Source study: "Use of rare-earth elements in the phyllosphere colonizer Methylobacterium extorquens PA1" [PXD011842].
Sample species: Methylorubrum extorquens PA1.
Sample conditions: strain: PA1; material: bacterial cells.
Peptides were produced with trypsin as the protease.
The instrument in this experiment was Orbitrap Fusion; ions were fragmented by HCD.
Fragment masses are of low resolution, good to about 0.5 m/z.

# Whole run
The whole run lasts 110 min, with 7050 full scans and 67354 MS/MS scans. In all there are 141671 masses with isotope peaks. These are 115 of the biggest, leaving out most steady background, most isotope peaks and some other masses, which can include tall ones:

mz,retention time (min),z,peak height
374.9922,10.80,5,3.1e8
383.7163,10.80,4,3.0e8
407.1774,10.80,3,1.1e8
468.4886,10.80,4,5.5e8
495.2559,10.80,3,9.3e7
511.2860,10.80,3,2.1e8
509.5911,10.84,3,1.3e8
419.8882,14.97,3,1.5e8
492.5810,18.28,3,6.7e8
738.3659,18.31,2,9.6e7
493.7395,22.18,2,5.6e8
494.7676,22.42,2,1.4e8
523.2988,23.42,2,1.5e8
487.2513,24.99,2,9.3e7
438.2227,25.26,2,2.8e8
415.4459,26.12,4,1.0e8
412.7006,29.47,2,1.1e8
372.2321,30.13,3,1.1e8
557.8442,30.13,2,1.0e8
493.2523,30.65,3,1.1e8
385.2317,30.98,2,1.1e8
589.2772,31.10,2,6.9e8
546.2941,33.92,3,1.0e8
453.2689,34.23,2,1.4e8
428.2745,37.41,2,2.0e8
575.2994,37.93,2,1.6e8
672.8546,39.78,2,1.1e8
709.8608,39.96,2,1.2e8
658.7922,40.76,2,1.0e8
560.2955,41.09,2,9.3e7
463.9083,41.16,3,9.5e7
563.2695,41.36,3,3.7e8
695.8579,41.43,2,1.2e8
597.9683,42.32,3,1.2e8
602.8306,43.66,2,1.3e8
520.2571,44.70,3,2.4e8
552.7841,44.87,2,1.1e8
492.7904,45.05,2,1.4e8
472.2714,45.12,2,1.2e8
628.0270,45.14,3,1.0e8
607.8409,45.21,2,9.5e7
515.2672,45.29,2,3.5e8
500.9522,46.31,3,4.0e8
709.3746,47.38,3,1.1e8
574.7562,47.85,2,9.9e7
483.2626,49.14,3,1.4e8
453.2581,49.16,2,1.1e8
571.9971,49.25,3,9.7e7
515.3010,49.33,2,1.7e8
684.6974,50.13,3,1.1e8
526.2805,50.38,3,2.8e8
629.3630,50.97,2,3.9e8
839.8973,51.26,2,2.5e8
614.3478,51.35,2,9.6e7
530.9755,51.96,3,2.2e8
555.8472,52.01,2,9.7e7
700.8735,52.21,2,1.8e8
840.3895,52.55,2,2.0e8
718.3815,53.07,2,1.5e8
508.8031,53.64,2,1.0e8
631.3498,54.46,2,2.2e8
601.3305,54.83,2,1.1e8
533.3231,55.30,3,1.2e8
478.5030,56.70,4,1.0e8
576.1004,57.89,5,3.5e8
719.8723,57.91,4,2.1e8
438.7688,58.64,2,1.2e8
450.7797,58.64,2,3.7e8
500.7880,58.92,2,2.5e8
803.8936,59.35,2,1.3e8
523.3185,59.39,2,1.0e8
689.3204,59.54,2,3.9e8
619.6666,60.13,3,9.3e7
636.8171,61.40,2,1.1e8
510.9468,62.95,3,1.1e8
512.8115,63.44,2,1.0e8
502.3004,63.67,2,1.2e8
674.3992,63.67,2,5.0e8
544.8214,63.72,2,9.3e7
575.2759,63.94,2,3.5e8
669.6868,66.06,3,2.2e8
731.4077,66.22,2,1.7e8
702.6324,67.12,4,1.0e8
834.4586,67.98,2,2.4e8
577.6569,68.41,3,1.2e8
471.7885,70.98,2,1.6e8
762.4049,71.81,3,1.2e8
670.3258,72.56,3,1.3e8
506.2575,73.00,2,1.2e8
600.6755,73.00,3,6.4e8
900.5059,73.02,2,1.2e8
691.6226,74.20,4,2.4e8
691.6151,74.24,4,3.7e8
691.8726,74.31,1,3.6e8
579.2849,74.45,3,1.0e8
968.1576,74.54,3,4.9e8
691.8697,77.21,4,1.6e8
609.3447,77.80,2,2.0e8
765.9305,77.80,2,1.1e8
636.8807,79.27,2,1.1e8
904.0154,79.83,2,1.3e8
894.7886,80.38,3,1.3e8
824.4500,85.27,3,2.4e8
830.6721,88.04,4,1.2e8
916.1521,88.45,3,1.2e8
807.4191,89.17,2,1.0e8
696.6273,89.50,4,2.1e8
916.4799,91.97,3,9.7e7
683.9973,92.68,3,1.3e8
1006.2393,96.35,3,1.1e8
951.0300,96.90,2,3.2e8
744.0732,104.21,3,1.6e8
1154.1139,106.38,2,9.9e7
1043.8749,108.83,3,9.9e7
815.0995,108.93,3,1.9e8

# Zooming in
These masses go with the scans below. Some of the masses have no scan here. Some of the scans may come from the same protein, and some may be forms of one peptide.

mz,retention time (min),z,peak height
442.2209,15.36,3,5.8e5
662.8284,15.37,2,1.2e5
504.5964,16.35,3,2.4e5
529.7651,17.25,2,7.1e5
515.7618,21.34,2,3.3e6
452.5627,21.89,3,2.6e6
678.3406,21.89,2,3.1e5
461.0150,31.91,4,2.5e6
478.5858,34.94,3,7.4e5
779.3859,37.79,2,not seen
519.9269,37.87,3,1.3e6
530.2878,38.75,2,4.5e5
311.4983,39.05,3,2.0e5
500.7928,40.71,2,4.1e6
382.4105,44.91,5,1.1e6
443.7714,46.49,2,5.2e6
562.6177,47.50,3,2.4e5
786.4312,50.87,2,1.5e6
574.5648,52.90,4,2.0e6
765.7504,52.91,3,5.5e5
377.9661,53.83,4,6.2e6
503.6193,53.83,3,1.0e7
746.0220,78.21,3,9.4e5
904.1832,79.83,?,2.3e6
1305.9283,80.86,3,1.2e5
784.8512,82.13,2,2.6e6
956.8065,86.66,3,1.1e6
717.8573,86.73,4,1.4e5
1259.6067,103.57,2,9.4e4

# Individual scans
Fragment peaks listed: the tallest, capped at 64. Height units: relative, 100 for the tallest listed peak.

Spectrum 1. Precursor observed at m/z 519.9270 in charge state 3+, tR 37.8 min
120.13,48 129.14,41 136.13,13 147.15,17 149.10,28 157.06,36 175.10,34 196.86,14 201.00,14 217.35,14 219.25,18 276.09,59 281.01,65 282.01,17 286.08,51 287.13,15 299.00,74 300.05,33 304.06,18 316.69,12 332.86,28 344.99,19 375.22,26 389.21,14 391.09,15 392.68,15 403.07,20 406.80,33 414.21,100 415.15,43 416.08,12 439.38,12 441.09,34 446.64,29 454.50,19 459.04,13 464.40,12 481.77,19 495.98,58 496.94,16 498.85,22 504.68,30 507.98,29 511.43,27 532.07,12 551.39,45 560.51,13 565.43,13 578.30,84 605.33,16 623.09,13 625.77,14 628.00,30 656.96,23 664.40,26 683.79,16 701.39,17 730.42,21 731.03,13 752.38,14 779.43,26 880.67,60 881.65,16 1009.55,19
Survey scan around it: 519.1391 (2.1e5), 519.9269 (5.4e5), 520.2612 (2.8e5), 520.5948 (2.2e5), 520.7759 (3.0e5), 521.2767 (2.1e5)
Assignment: SSEVFQTDIHPAAR
Confidence: 0.99
Not ruled out: n/a
Fragment assignments:
414.21 → y4
578.30 → y10++
276.09 → a3 or y5++
120.13 → imm(F)
551.39 → y5
157.06 → b2-H2O or y1-H2O
441.09 → y8++
175.10 → y1 or b2
628.00 → y11++
504.68 → y9++ or b9++
332.86 → y6++
779.43 → y7 or b7
375.22 → a4
664.40 → y6
656.96 → b12++
304.06 → b3
147.15 → a2

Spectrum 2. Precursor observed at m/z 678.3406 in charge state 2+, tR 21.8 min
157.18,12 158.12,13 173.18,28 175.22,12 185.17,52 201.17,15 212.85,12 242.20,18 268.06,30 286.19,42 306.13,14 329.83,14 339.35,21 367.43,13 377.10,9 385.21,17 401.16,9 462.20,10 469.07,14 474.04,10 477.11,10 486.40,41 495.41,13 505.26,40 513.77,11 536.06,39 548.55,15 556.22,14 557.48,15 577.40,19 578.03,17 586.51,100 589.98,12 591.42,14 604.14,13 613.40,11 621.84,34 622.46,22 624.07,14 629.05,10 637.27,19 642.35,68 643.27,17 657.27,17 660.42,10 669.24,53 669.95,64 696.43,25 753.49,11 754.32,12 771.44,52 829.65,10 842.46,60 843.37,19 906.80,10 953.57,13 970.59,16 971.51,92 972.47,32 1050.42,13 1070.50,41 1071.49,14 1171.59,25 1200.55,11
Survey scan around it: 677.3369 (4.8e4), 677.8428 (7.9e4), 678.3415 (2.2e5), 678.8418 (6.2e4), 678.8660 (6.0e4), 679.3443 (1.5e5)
Assignment: IATVEAEHQAMR
Confidence: 0.99
Not ruled out: n/a
Fragment assignments:
586.51 → y10++
971.51 → y8
642.35 → y5
842.46 → y7
669.24 → precursor-H2O++
185.17 → b2
771.44 → y6
286.19 → b3
1070.50 → y9
486.40 → y8++
505.26 → y4
536.06 → y9++
621.84 → y11++
972.47 → y8 13C
1171.59 → y10
696.43 → b7-H2O
843.37 → y7 13C
643.27 → y5 13C
385.21 → b4
1071.49 → y9 13C
306.13 → y2
591.42 → b11++
1050.42 → b10
158.12 → y1-NH3
754.32 → y6-NH3
175.22 → y1
157.18 → a2 or y1-H2O
377.10 → y3

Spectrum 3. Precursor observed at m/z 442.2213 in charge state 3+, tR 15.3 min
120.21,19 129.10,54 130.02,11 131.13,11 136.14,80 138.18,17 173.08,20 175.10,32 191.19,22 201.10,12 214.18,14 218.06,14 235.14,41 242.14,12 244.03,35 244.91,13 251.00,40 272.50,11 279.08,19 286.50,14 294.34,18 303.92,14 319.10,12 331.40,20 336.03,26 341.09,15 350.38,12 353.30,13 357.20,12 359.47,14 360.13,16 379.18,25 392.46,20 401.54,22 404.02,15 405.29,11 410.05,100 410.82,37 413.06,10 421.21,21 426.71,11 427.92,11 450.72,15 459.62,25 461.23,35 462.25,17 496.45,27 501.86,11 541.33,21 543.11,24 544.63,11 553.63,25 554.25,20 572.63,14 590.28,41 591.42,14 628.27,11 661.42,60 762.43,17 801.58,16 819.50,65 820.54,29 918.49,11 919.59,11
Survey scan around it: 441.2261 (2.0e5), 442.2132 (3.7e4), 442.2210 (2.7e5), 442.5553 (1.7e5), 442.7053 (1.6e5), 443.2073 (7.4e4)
Assignment: AGDYVGTAETGKR
Confidence: 0.99
Not ruled out: n/a
Fragment assignments:
410.05 → y8++
136.14 → imm(Y)
819.50 → y8
661.42 → y6
129.10 → b2
590.28 → y5
244.03 → b3
461.23 → y4
175.10 → y1
820.54 → y8 13C
379.18 → a4
541.33 → y10++
331.40 → y6++
762.43 → y7
360.13 → y3
591.42 → y5 13C
918.49 → y9

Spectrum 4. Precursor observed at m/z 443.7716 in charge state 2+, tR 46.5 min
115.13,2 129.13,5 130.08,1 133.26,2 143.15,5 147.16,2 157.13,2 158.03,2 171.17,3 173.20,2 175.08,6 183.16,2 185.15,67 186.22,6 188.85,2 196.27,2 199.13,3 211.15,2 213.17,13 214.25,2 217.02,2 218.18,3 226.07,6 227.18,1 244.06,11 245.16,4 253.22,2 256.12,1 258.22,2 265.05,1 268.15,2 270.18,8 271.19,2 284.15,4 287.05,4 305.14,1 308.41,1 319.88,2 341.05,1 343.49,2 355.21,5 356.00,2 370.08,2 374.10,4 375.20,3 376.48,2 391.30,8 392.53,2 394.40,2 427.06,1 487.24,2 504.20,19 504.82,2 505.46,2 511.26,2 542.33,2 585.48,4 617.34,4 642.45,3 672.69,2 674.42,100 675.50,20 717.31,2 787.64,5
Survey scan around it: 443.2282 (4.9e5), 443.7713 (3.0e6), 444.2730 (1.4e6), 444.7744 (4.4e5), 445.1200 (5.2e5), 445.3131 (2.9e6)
Assignment: VIGILSER
Confidence: 0.99
Not ruled out: n/a
Fragment assignments:
674.42 → y6
185.15 → a2
675.50 → y6 13C
504.20 → y4
213.17 → b2
244.06 → y4-H2O++ or y4-NH3++
391.30 → y3
270.18 → b3
175.08 → y1
374.10 → y3-NH3
287.05 → y2-NH3
617.34 → y5
487.24 → y4-NH3

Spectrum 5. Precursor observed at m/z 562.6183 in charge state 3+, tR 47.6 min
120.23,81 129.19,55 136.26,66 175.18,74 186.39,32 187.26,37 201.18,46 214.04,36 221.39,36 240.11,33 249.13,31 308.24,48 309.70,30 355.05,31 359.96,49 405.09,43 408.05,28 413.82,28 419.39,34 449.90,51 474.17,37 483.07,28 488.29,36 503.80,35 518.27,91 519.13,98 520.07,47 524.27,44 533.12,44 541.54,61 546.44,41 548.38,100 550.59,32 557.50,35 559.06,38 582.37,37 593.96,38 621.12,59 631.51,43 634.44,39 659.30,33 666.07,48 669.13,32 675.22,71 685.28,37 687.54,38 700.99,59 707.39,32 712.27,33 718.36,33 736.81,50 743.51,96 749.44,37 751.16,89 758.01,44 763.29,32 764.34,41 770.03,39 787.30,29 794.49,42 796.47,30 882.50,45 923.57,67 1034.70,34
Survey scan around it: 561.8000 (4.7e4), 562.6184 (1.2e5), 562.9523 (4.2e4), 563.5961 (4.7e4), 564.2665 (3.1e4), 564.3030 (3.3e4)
Assignment: DPAAQHGFVNTPIYR
Confidence: 0.95
Not ruled out: n/a
Fragment assignments:
548.38 → y4
120.23 → imm(F)
175.18 → y1
675.22 → b13++
923.57 → b9
136.26 → imm(Y)
763.29 → y6
796.47 → a8
483.07 → b5

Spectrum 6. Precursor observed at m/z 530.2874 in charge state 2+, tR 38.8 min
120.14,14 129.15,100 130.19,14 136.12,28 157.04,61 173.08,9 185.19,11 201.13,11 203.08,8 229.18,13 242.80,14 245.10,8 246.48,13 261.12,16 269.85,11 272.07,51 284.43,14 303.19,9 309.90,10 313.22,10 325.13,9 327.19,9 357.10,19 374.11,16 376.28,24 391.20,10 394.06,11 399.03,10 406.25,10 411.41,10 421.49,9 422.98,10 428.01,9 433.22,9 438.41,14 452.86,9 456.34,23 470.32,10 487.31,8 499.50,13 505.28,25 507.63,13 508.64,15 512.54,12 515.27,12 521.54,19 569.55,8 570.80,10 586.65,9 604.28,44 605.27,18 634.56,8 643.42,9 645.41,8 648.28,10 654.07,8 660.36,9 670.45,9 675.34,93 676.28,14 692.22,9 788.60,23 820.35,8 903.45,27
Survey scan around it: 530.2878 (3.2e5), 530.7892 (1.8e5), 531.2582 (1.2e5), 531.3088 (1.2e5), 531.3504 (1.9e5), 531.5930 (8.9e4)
Assignment: GVDLAVEAGTK
Confidence: 0.99
Not ruled out: n/a
Fragment assignments:
129.15 → a2
675.34 → y7
157.04 → b2
272.07 → b3
604.28 → y6
903.45 → y9
505.28 → y5
376.28 → y4
521.54 → precursor-H2O++
357.10 → a4
605.27 → y6 13C
676.28 → y7 13C
487.31 → y5-H2O

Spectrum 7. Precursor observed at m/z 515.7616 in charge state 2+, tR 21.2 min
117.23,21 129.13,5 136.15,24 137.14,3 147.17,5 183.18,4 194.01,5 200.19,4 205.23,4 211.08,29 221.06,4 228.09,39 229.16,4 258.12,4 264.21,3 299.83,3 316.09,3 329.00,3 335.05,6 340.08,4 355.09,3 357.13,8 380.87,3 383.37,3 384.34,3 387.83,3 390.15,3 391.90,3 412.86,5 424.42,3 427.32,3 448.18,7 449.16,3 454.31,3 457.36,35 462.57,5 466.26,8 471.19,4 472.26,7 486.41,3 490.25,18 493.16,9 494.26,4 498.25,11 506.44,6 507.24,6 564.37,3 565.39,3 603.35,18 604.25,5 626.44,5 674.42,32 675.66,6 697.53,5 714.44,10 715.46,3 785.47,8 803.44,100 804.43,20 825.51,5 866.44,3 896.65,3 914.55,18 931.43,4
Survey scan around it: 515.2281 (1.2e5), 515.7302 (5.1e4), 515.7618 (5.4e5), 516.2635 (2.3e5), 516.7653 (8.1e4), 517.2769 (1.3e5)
Assignment: VQEALREDA
Confidence: 0.99
Not ruled out: n/a
Fragment assignments:
803.44 → y7
228.09 → b2
457.36 → y8-H2O++
674.42 → y6
211.08 → b2-NH3
804.43 → y7 13C
603.35 → y5
490.25 → y4
785.47 → y7-H2O
357.13 → b3
466.26 → y8++
472.26 → y4-H2O
697.53 → b6
604.25 → y5 13C
931.43 → y8
200.19 → a2
205.23 → y2
340.08 → b3-NH3

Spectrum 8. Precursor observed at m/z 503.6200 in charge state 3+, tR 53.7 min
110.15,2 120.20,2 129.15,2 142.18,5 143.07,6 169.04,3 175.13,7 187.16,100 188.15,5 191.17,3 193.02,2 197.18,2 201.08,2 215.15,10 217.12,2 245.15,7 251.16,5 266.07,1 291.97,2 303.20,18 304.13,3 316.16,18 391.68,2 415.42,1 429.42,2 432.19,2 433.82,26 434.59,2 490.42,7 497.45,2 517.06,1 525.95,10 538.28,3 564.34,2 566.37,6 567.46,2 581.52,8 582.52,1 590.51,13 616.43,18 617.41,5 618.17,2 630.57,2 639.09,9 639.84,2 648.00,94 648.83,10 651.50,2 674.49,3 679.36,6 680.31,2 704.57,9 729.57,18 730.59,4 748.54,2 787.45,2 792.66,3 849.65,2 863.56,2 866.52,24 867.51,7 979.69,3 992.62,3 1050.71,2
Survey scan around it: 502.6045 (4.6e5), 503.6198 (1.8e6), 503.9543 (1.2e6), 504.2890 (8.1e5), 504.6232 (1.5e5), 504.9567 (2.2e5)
Assignment: TIDEAIHLLAEKR
Confidence: 0.99
Not ruled out: n/a
Fragment assignments:
187.16 → a2
648.00 → y11++
433.82 → y7++
866.52 → y7
729.57 → y6
616.43 → y5
303.20 → y2
590.51 → y10++
525.95 → y9++
215.15 → b2
639.09 → y11-H2O++
704.57 → y12++
867.51 → y7 13C
175.13 → y1
490.42 → y8++
617.41 → y5 13C
730.59 → y6 13C
979.69 → y8
197.18 → b2-H2O
432.19 → y3

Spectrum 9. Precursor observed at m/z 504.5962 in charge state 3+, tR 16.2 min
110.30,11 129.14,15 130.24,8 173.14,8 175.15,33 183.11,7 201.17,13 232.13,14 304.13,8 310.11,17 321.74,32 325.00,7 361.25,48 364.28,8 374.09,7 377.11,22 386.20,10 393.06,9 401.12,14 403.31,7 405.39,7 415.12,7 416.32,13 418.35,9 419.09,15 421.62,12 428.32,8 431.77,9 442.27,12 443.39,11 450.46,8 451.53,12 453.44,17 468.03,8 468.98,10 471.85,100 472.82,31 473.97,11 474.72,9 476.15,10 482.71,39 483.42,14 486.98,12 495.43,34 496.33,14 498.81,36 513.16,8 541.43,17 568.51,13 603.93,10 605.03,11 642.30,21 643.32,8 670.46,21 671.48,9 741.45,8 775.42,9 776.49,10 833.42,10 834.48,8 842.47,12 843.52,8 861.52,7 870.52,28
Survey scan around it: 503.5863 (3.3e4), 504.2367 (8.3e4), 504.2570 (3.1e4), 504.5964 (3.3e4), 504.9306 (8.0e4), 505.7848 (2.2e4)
Compared with scan 2, the neutral mass is about 156.10 Da heavier. Recurring here: that scan's y1, y5 and y7. Shifted by that mass: scan 2's b3 to 442.27 (b4 here), b4 to 541.43 (b5 here).
Assignment: RIATVEAEHQAMR
Confidence: 0.99
Not ruled out: n/a
Fragment assignments:
498.81 → precursor-H2O+++
495.43 → b9-H2O++
175.15 → y1
321.74 → y5++
870.52 → b8
642.30 → y5
670.46 → b6
541.43 → b5
129.14 → a1
568.51 → b10++
442.27 → b4
842.47 → y7
603.93 → b11++
386.20 → y6++
671.48 → b6 13C
643.32 → y5 13C
741.45 → b7
843.52 → y7 13C
415.12 → y11+++

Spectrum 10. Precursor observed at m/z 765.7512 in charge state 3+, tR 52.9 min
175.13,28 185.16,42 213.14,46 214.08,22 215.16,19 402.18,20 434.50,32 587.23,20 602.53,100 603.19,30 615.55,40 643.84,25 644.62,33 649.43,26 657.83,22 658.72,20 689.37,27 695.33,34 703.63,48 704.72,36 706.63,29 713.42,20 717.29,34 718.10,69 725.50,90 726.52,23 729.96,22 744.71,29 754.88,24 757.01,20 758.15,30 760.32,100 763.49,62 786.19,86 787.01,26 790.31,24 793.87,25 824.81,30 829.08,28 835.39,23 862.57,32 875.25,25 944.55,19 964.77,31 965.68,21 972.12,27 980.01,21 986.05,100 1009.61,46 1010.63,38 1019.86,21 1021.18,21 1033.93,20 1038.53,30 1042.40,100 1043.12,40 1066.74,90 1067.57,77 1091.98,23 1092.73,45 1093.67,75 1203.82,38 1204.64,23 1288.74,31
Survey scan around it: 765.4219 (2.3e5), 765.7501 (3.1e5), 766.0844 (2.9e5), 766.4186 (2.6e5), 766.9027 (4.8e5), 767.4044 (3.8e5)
Compared with scan 5, the neutral mass is about 609.40 Da heavier. Shared peaks include that scan's y1 and y6. Moved by the same mass, divided by the ion's charge: scan 5's b5 to 1092.73 (b11 here), b13++ to 980.01 (b19++ here).
Assignment: LVLAGRDPAAQHGFVNTPIYR
Confidence: 0.99
Not ruled out: n/a
Fragment assignments:
602.53 → y10++
1042.40 → y19++
1066.74 → y9
725.50 → b7
786.19 → y14++
1067.57 → y9 13C
763.49 → y6
1009.61 → y8
213.14 → b2
1092.73 → b11
185.16 → a2
615.55 → b12++
1010.63 → y8 13C
1203.82 → y10
717.29 → b14++
695.33 → y19+++
862.57 → y7
964.77 → b10
758.15 → b15-H2O++
175.13 → y1
649.43 → y5
643.84 → b13++
1204.64 → y10 13C
726.52 → b7 13C
1091.98 → y20++
980.01 → b19++
965.68 → b10 13C
402.18 → y10+++

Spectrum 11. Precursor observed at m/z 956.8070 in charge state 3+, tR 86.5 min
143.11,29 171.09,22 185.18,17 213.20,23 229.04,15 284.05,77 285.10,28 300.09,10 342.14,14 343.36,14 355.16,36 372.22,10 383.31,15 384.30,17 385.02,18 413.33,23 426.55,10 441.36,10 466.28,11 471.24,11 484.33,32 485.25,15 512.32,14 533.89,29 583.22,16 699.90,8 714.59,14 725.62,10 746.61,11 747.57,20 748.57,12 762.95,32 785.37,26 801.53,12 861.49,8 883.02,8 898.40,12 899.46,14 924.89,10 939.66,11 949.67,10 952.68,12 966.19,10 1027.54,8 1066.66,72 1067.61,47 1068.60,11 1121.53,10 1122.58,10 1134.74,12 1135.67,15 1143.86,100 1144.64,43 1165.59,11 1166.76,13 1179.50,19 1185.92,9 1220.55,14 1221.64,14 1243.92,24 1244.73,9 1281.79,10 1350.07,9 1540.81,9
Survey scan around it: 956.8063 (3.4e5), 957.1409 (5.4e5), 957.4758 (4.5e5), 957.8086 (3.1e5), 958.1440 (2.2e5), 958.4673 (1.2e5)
Assignment: AVLVEAPGSQTFEMQDVPAIAEAMHAR
Confidence: 0.90
Not ruled out: n/a
Fragment assignments:
1143.86 → y21++
284.05 → b3
1066.66 → y10 or y19++
762.95 → y21+++
484.33 → a5
533.89 → y10++
143.11 → a2
785.37 → y7
1243.92 → y23++ or b24++
171.09 → b2
1179.50 → y22++
583.22 → b6 or y11++
383.31 → y3 or b4
229.04 → y2-NH3
512.32 → b5
898.40 → y8
952.68 → b10
1165.59 → y11
1350.07 → y25++

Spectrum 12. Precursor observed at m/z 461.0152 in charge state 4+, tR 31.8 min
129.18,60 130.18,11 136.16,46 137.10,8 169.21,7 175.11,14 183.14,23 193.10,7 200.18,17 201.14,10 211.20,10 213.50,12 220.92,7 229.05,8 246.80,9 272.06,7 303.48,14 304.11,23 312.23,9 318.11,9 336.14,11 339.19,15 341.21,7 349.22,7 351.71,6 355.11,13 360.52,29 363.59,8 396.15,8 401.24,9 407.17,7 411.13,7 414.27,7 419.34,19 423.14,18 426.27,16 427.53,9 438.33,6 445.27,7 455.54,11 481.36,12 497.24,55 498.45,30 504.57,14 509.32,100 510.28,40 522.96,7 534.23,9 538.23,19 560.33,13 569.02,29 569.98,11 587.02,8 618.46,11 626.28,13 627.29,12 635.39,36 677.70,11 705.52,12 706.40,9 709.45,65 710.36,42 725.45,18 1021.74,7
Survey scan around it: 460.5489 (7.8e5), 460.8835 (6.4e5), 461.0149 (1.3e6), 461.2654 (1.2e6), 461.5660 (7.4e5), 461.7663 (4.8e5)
Assignment: LARPAPVEVAKPDAPGPR
Confidence: 0.99
Not ruled out: n/a
Fragment assignments:
509.32 → b5
709.45 → y7
497.24 → y5
510.28 → b5 13C
569.02 → y11++
419.34 → y8++
426.27 → y4
175.11 → y1
504.57 → y10++
705.52 → b7
481.36 → a5
618.46 → y12++
272.06 → y2
341.21 → b3
438.33 → b4

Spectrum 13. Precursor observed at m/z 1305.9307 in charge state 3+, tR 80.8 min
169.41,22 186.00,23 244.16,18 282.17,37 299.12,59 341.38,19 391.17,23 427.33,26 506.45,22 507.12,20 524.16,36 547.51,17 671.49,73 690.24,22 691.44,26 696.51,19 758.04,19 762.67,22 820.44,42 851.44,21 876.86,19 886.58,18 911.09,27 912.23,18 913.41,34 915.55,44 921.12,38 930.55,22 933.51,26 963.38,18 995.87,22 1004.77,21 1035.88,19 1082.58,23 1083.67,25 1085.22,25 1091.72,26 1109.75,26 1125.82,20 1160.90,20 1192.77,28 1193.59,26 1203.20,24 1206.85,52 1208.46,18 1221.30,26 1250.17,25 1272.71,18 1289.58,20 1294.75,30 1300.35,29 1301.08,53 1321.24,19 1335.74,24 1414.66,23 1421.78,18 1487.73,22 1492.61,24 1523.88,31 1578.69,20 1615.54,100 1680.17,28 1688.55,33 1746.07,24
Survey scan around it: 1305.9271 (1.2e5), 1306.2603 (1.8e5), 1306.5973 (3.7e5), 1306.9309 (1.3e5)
Assignment: QGIQNFSADEADEVAGKDPDYSSADLSTAIEQGDFPK
Confidence: 0.90
Not ruled out: n/a
Fragment assignments:
299.12 → b3
1206.85 → y23++
820.44 → y7
282.17 → y5++ or b3-NH3
1688.55 → y32++
1300.35 → precursor-H2O+++
1192.77 → y11
933.51 → y8
1193.59 → y11 13C
691.44 → y6
427.33 → b4
1492.61 → b29++
186.00 → b2
391.17 → y3
1487.73 → b14-NH3
506.45 → y4
1578.69 → y15
244.16 → y2

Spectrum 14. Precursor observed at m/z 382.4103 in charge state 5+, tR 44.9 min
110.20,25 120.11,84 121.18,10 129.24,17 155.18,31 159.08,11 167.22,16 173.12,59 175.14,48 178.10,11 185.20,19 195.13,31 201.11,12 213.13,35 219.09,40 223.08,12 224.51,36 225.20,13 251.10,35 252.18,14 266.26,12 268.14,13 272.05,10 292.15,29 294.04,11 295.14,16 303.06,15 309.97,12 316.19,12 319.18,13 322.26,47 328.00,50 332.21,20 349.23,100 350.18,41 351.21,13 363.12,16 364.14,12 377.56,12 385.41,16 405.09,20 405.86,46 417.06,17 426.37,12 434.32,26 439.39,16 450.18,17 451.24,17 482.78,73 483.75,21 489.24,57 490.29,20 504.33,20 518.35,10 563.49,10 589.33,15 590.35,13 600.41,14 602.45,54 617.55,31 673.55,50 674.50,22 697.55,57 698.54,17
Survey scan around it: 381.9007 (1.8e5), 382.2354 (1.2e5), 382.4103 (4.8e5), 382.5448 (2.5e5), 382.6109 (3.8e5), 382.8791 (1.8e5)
Assignment: VLHPGLPDDPGHAIWKR
Confidence: 0.99
Not ruled out: n/a
Fragment assignments:
482.78 → y8++
489.24 → y3
602.45 → y4
673.55 → y5
175.14 → y1
322.26 → a3
224.51 → b4++
213.13 → b2
617.55 → b6
110.20 → imm(H)
674.50 → y5 13C
490.29 → y3 13C
332.21 → b3-H2O
504.33 → b5
185.20 → a2
303.06 → y2
159.08 → imm(W)

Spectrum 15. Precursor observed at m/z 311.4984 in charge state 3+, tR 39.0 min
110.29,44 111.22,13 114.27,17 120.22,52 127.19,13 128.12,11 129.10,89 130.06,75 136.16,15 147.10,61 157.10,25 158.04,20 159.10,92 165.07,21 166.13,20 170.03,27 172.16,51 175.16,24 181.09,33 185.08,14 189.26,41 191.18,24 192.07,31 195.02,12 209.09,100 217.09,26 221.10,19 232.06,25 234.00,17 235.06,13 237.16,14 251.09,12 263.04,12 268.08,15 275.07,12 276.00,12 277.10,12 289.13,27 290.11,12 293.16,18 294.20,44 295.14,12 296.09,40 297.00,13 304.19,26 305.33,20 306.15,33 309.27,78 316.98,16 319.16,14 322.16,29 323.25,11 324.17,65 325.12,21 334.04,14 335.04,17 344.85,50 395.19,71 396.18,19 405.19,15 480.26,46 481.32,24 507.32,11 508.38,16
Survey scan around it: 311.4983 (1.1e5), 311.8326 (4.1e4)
Assignment: MIAHWFK
Confidence: 0.95
Not ruled out: n/a
Fragment assignments:
159.10 → imm(W)
129.10 → y1-H2O
309.27 → y4++
147.10 → y1
120.22 → imm(F)
344.85 → y5++
480.26 → y3
294.20 → y2
110.29 → imm(H)
217.09 → a2

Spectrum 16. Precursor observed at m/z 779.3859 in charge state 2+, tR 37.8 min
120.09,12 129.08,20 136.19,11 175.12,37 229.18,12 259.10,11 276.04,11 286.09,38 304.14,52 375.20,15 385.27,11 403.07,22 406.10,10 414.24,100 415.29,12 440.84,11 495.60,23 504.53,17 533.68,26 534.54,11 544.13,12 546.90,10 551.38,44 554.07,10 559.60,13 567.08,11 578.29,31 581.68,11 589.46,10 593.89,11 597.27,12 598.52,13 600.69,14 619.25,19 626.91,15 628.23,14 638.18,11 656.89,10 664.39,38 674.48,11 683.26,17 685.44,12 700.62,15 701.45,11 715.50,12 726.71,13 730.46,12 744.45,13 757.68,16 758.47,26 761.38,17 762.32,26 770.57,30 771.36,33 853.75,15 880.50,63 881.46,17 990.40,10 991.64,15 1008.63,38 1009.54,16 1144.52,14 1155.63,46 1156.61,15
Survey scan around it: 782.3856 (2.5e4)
Same neutral mass as scan 1, at another charge and at about the same time. Shared peaks include scan 1's b3, y4, y5, y6, y8++ and y10++.
Assignment: SSEVFQTDIHPAAR
Confidence: 0.99
Not ruled out: n/a
Fragment assignments:
414.24 → y4
880.50 → y8
304.14 → b3
1155.63 → y10
551.38 → y5
286.09 → b3-H2O
1008.63 → y9
664.39 → y6
175.12 → y1 or b2
771.36 → precursor-NH3++
578.29 → y10++
770.57 → precursor-H2O++
762.32 → b7-NH3
403.07 → b4
761.38 → b7-H2O
881.46 → y8 13C
1009.54 → y9 13C
1156.61 → y10 13C
375.20 → a4
1144.52 → b10
415.29 → y4 13C
229.18 → y2-NH3
120.09 → imm(F)
440.84 → y8++
385.27 → b4-H2O

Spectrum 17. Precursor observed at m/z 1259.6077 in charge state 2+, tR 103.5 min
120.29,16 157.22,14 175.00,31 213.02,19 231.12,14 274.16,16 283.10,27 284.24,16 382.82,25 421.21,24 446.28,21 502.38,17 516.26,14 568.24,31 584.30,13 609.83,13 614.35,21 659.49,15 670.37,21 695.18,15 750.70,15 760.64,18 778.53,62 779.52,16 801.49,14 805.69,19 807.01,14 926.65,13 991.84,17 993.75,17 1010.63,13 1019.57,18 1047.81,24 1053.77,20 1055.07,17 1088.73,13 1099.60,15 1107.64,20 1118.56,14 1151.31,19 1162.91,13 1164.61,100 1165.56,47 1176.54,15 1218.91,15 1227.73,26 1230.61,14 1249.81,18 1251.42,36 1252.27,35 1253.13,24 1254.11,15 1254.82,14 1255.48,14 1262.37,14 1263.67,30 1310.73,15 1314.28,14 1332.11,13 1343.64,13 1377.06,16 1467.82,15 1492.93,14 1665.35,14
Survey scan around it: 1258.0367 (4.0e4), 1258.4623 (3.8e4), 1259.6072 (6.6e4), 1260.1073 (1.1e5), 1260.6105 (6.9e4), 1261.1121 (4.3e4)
Assignment: FYTEEGNWDLVGNNTPIFFVR
Confidence: 0.99
Not ruled out: n/a
Fragment assignments:
1164.61 → y10
778.53 → y6
1165.56 → y10 13C
1251.42 → precursor-NH3++
175.00 → y1
568.24 → y4
1263.67 → y11
283.10 → a2
421.21 → y3
670.37 → b5
1107.64 → y9
993.75 → y8
274.16 → y2
779.52 → y6 13C
157.22 → y1-H2O
1255.48 → b10

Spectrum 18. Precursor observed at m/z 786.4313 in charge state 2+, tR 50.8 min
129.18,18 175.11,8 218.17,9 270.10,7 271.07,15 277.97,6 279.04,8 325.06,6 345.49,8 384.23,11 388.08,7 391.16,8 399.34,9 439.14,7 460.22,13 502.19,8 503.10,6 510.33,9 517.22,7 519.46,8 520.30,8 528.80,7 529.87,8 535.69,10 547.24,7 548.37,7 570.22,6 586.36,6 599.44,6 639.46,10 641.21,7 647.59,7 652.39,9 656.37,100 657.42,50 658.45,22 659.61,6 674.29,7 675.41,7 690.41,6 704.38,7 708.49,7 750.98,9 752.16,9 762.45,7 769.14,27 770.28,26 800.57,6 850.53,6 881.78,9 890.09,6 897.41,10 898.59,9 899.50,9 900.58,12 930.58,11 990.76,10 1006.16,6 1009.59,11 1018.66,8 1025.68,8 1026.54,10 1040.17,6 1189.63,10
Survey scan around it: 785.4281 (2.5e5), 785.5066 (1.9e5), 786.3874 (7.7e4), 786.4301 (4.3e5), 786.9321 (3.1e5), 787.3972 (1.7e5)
Assignment: LGVNYQQIPVNQAK
Confidence: 0.99
Not ruled out: n/a
Fragment assignments:
656.37 → y6
657.42 → y6 13C
129.18 → y1-H2O
460.22 → y4
384.23 → b4
897.41 → y8
218.17 → y2
1025.68 → y9
270.10 → b3
547.24 → b5
675.41 → b6

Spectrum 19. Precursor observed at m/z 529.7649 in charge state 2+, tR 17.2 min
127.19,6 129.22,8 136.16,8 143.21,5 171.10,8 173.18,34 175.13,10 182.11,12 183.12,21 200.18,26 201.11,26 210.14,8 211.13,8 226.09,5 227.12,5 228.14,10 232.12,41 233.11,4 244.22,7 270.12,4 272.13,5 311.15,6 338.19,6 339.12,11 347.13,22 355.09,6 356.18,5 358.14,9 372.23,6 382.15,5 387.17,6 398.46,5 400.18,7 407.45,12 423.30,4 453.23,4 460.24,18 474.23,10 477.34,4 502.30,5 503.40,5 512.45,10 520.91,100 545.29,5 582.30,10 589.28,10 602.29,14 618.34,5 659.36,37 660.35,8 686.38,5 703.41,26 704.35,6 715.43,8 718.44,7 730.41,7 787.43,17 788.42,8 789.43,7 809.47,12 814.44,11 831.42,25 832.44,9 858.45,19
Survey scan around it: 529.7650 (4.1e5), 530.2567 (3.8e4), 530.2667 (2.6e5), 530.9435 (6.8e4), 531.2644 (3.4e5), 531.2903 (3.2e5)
Assignment: SLAGAGGASPDR
Confidence: 0.99
Not ruled out: n/a
Fragment assignments:
520.91 → precursor-H2O++
659.36 → y7
173.18 → a2
201.11 → b2
183.12 → b2-H2O
858.45 → y10
787.43 → y9
602.29 → y6
474.23 → y4
175.13 → y1
660.35 → y7 13C
788.42 → y9 13C
730.41 → y8
244.22 → a3
400.18 → b5
311.15 → b4-H2O
387.17 → y3
372.23 → a5
545.29 → y5
382.15 → b5-H2O

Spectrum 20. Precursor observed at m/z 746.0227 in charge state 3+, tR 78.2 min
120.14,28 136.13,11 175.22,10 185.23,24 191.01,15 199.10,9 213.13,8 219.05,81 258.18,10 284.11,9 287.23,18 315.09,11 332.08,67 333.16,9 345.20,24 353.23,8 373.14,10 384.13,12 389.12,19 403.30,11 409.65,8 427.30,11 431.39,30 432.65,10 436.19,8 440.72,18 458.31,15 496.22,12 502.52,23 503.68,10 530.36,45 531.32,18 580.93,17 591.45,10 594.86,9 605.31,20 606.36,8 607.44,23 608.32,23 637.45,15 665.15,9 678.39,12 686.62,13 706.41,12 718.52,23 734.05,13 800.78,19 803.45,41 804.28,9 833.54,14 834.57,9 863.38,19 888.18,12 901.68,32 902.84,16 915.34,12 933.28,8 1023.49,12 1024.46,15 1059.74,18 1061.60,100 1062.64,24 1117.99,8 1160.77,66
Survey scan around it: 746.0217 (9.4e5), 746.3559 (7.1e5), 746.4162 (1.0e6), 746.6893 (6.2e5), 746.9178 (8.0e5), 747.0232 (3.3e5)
Assignment: TYEHFANC[+57.0215]PGPEDIFLGLR
Confidence: 0.99
Not ruled out: n/a
Fragment assignments:
530.36 → y9++
120.14 → imm(F)
345.20 → y3
607.44 → y11++
718.52 → y6
605.31 → y5
863.38 → b7
458.31 → y4
833.54 → y7
678.39 → b5
1023.49 → b8
136.13 → imm(Y)
175.22 → y1
834.57 → y7 13C
606.36 → y5 13C

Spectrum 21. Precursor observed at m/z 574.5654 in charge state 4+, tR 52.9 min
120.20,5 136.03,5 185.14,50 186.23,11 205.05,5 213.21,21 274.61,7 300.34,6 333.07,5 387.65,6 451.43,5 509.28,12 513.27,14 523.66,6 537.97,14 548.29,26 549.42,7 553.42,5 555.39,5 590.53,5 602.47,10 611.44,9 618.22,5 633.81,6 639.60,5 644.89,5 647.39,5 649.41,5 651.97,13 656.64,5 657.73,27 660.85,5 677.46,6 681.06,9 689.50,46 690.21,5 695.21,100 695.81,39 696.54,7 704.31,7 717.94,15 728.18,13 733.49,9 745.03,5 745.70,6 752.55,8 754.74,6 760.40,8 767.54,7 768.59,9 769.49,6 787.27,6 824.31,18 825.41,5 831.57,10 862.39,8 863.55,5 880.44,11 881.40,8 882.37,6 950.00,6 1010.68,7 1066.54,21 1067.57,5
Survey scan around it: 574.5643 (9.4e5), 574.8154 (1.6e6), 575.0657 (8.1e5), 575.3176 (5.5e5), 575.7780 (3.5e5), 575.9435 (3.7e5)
Same neutral mass as scan 10, at another charge and at about the same time. The peaks in common include that scan's b2, y5, y7, y9, y10++ and y19+++.
Assignment: LVLAGRDPAAQHGFVNTPIYR
Confidence: 0.99
Not ruled out: n/a
Fragment assignments:
695.21 → y19+++
185.14 → a2
548.29 → y4
213.21 → b2
1066.54 → y9
824.31 → b16++
537.97 → b11-H2O++
728.18 → y20+++ or y13-H2O++
602.47 → y10++
862.39 → y7
549.42 → y4 13C
950.00 → y17++
649.41 → y5
136.03 → imm(Y)
863.55 → y7 13C
1067.57 → y9 13C
120.20 → imm(F)
451.43 → y3

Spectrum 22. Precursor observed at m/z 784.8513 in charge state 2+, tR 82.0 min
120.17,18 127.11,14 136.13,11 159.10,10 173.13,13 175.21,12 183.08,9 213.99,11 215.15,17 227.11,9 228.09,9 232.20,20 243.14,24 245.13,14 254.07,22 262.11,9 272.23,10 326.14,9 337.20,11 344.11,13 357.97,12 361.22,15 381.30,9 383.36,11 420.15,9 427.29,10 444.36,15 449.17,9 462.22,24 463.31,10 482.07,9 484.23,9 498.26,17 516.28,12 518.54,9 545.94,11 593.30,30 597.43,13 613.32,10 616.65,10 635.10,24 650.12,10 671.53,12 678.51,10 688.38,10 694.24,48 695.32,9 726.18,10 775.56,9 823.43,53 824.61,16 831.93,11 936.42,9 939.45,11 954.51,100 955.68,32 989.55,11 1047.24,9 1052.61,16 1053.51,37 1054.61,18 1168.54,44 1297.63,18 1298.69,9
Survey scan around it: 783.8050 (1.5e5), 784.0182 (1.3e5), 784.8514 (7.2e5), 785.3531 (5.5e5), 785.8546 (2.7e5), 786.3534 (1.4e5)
Assignment: ASIEDVMETMTEGR
Confidence: 0.99
Not ruled out: n/a
Fragment assignments:
954.51 → y8
823.43 → y7
694.24 → y6
1168.54 → y10
1053.51 → y9
955.68 → y8 13C
593.30 → y5
462.22 → y4
232.20 → y2
1054.61 → y9 13C
1297.63 → y11
498.26 → b5-H2O
215.15 → y2-NH3
824.61 → y7 13C
361.22 → y3
597.43 → b6-H2O
175.21 → y1
516.28 → b5
159.10 → b2
272.23 → b3
1298.69 → y11 13C
936.42 → y8-H2O
695.32 → y6 13C

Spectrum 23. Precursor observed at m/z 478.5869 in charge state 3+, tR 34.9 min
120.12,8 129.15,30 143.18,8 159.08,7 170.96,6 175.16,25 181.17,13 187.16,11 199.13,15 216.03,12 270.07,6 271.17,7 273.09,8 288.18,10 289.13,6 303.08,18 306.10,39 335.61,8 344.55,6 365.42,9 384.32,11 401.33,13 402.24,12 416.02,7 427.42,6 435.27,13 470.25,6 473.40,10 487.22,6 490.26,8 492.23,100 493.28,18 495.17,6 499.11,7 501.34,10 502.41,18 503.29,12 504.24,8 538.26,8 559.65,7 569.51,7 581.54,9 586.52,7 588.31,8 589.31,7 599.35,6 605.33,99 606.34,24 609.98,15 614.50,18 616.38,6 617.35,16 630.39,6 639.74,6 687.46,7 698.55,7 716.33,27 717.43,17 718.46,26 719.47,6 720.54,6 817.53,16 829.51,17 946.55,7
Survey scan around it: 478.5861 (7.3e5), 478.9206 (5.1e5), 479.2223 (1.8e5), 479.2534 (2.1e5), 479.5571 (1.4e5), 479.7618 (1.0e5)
Assignment: SQSGKEVILGEMR
Confidence: 0.99
Not ruled out: n/a
Fragment assignments:
492.23 → y4
605.33 → y5
306.10 → y2
716.33 → b7
718.46 → y6
175.16 → y1
606.34 → y5 13C
493.28 → y4 13C
303.08 → b3
829.51 → b8
817.53 → y7
617.35 → b6
199.13 → b2-NH3
609.98 → y11++
435.27 → y3
216.03 → b2
288.18 → y2-H2O
588.31 → y5-NH3
946.55 → y8
719.47 → y6 13C
599.35 → b6-H2O
630.39 → b12++
470.25 → b5-H2O

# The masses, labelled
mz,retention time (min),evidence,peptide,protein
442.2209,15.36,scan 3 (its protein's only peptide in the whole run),AGDYVGTAETGKR,Heme lyase CcmF/NrfE family subunit (A0AAX3WJ17) (rests on one peptide)
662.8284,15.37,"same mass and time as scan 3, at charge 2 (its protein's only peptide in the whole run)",AGDYVGTAETGKR,Heme lyase CcmF/NrfE family subunit (A0AAX3WJ17) (rests on one peptide)
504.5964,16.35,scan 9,RIATVEAEHQAMR,CBS domain-containing protein (A0AAX3WL81)
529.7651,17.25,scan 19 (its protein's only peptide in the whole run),SLAGAGGASPDR,L-sorbosone dehydrogenase (A0A1S1P4M3) (rests on one peptide)
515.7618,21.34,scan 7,VQEALREDA,Crp/Fnr family transcriptional regulator (A0A1S1P0Y5)
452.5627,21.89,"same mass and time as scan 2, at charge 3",IATVEAEHQAMR,CBS domain-containing protein (A0AAX3WL81)
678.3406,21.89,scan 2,IATVEAEHQAMR,CBS domain-containing protein (A0AAX3WL81)
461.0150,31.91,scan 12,LARPAPVEVAKPDAPGPR,DUF983 domain-containing protein (B7KPX3)
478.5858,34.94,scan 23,SQSGKEVILGEMR,Crp/Fnr family transcriptional regulator (A0A1S1P0Y5)
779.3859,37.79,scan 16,SSEVFQTDIHPAAR,Serine acetyltransferase (A0A1S1P1W2)
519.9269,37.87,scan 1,SSEVFQTDIHPAAR,Serine acetyltransferase (A0A1S1P1W2)
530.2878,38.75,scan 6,GVDLAVEAGTK,metC
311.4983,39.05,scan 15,MIAHWFK,catalase (A0A1S1P8Z5)
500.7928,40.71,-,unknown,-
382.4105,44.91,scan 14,VLHPGLPDDPGHAIWKR,metC
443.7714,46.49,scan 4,VIGILSER,CBS domain-containing protein (A0AAX3WL81)
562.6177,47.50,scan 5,DPAAQHGFVNTPIYR,metC
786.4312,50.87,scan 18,LGVNYQQIPVNQAK,catalase (A0A1S1P8Z5)
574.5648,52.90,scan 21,LVLAGRDPAAQHGFVNTPIYR,metC
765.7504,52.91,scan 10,LVLAGRDPAAQHGFVNTPIYR,metC
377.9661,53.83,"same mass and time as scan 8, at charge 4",TIDEAIHLLAEKR,CBS domain-containing protein (A0AAX3WL81)
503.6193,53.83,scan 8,TIDEAIHLLAEKR,CBS domain-containing protein (A0AAX3WL81)
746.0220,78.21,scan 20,TYEHFANC[+57.0215]PGPEDIFLGLR,metC
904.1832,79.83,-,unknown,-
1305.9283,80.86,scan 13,QGIQNFSADEADEVAGKDPDYSSADLSTAIEQGDFPK,catalase (A0A1S1P8Z5)
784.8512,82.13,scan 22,ASIEDVMETMTEGR,CBS domain-containing protein (A0AAX3WL81)
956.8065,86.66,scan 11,AVLVEAPGSQTFEMQDVPAIAEAMHAR,metC
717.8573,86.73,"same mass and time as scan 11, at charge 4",AVLVEAPGSQTFEMQDVPAIAEAMHAR,metC
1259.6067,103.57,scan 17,FYTEEGNWDLVGNNTPIFFVR,catalase (A0A1S1P8Z5)

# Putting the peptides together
- Scans 2, 4, 8, 9 and 22: 5 peptides of CBS domain-containing protein (KEC54_12770, A0AAX3WL81, Methylorubrum extorquens). These scans cover residues 22-34, 47-54, 87-100 and 125-137 of its 143 residues.
- Scans 5, 6, 10, 11, 14, 20 and 21: 6 peptides of Cystathionine beta-lyase (metC, A0A2N9AKC2, Methylorubrum extorquens). These scans cover residues 18-38, 153-179, 201-211, 237-255 and 287-303 of its 395 residues.
- Scans 7 and 23: 2 peptides of Crp/Fnr family transcriptional regulator (BK022_19890, A0A1S1P0Y5, Methylorubrum extorquens). These scans cover residues 61-73 and 226-234 of its 234 residues.
- Scans 13, 15, 17 and 18: 4 peptides of catalase (BK022_03485, A0A1S1P8Z5, Methylorubrum extorquens). These scans cover residues 117-137, 221-257, 347-360 and 461-467 of its 490 residues.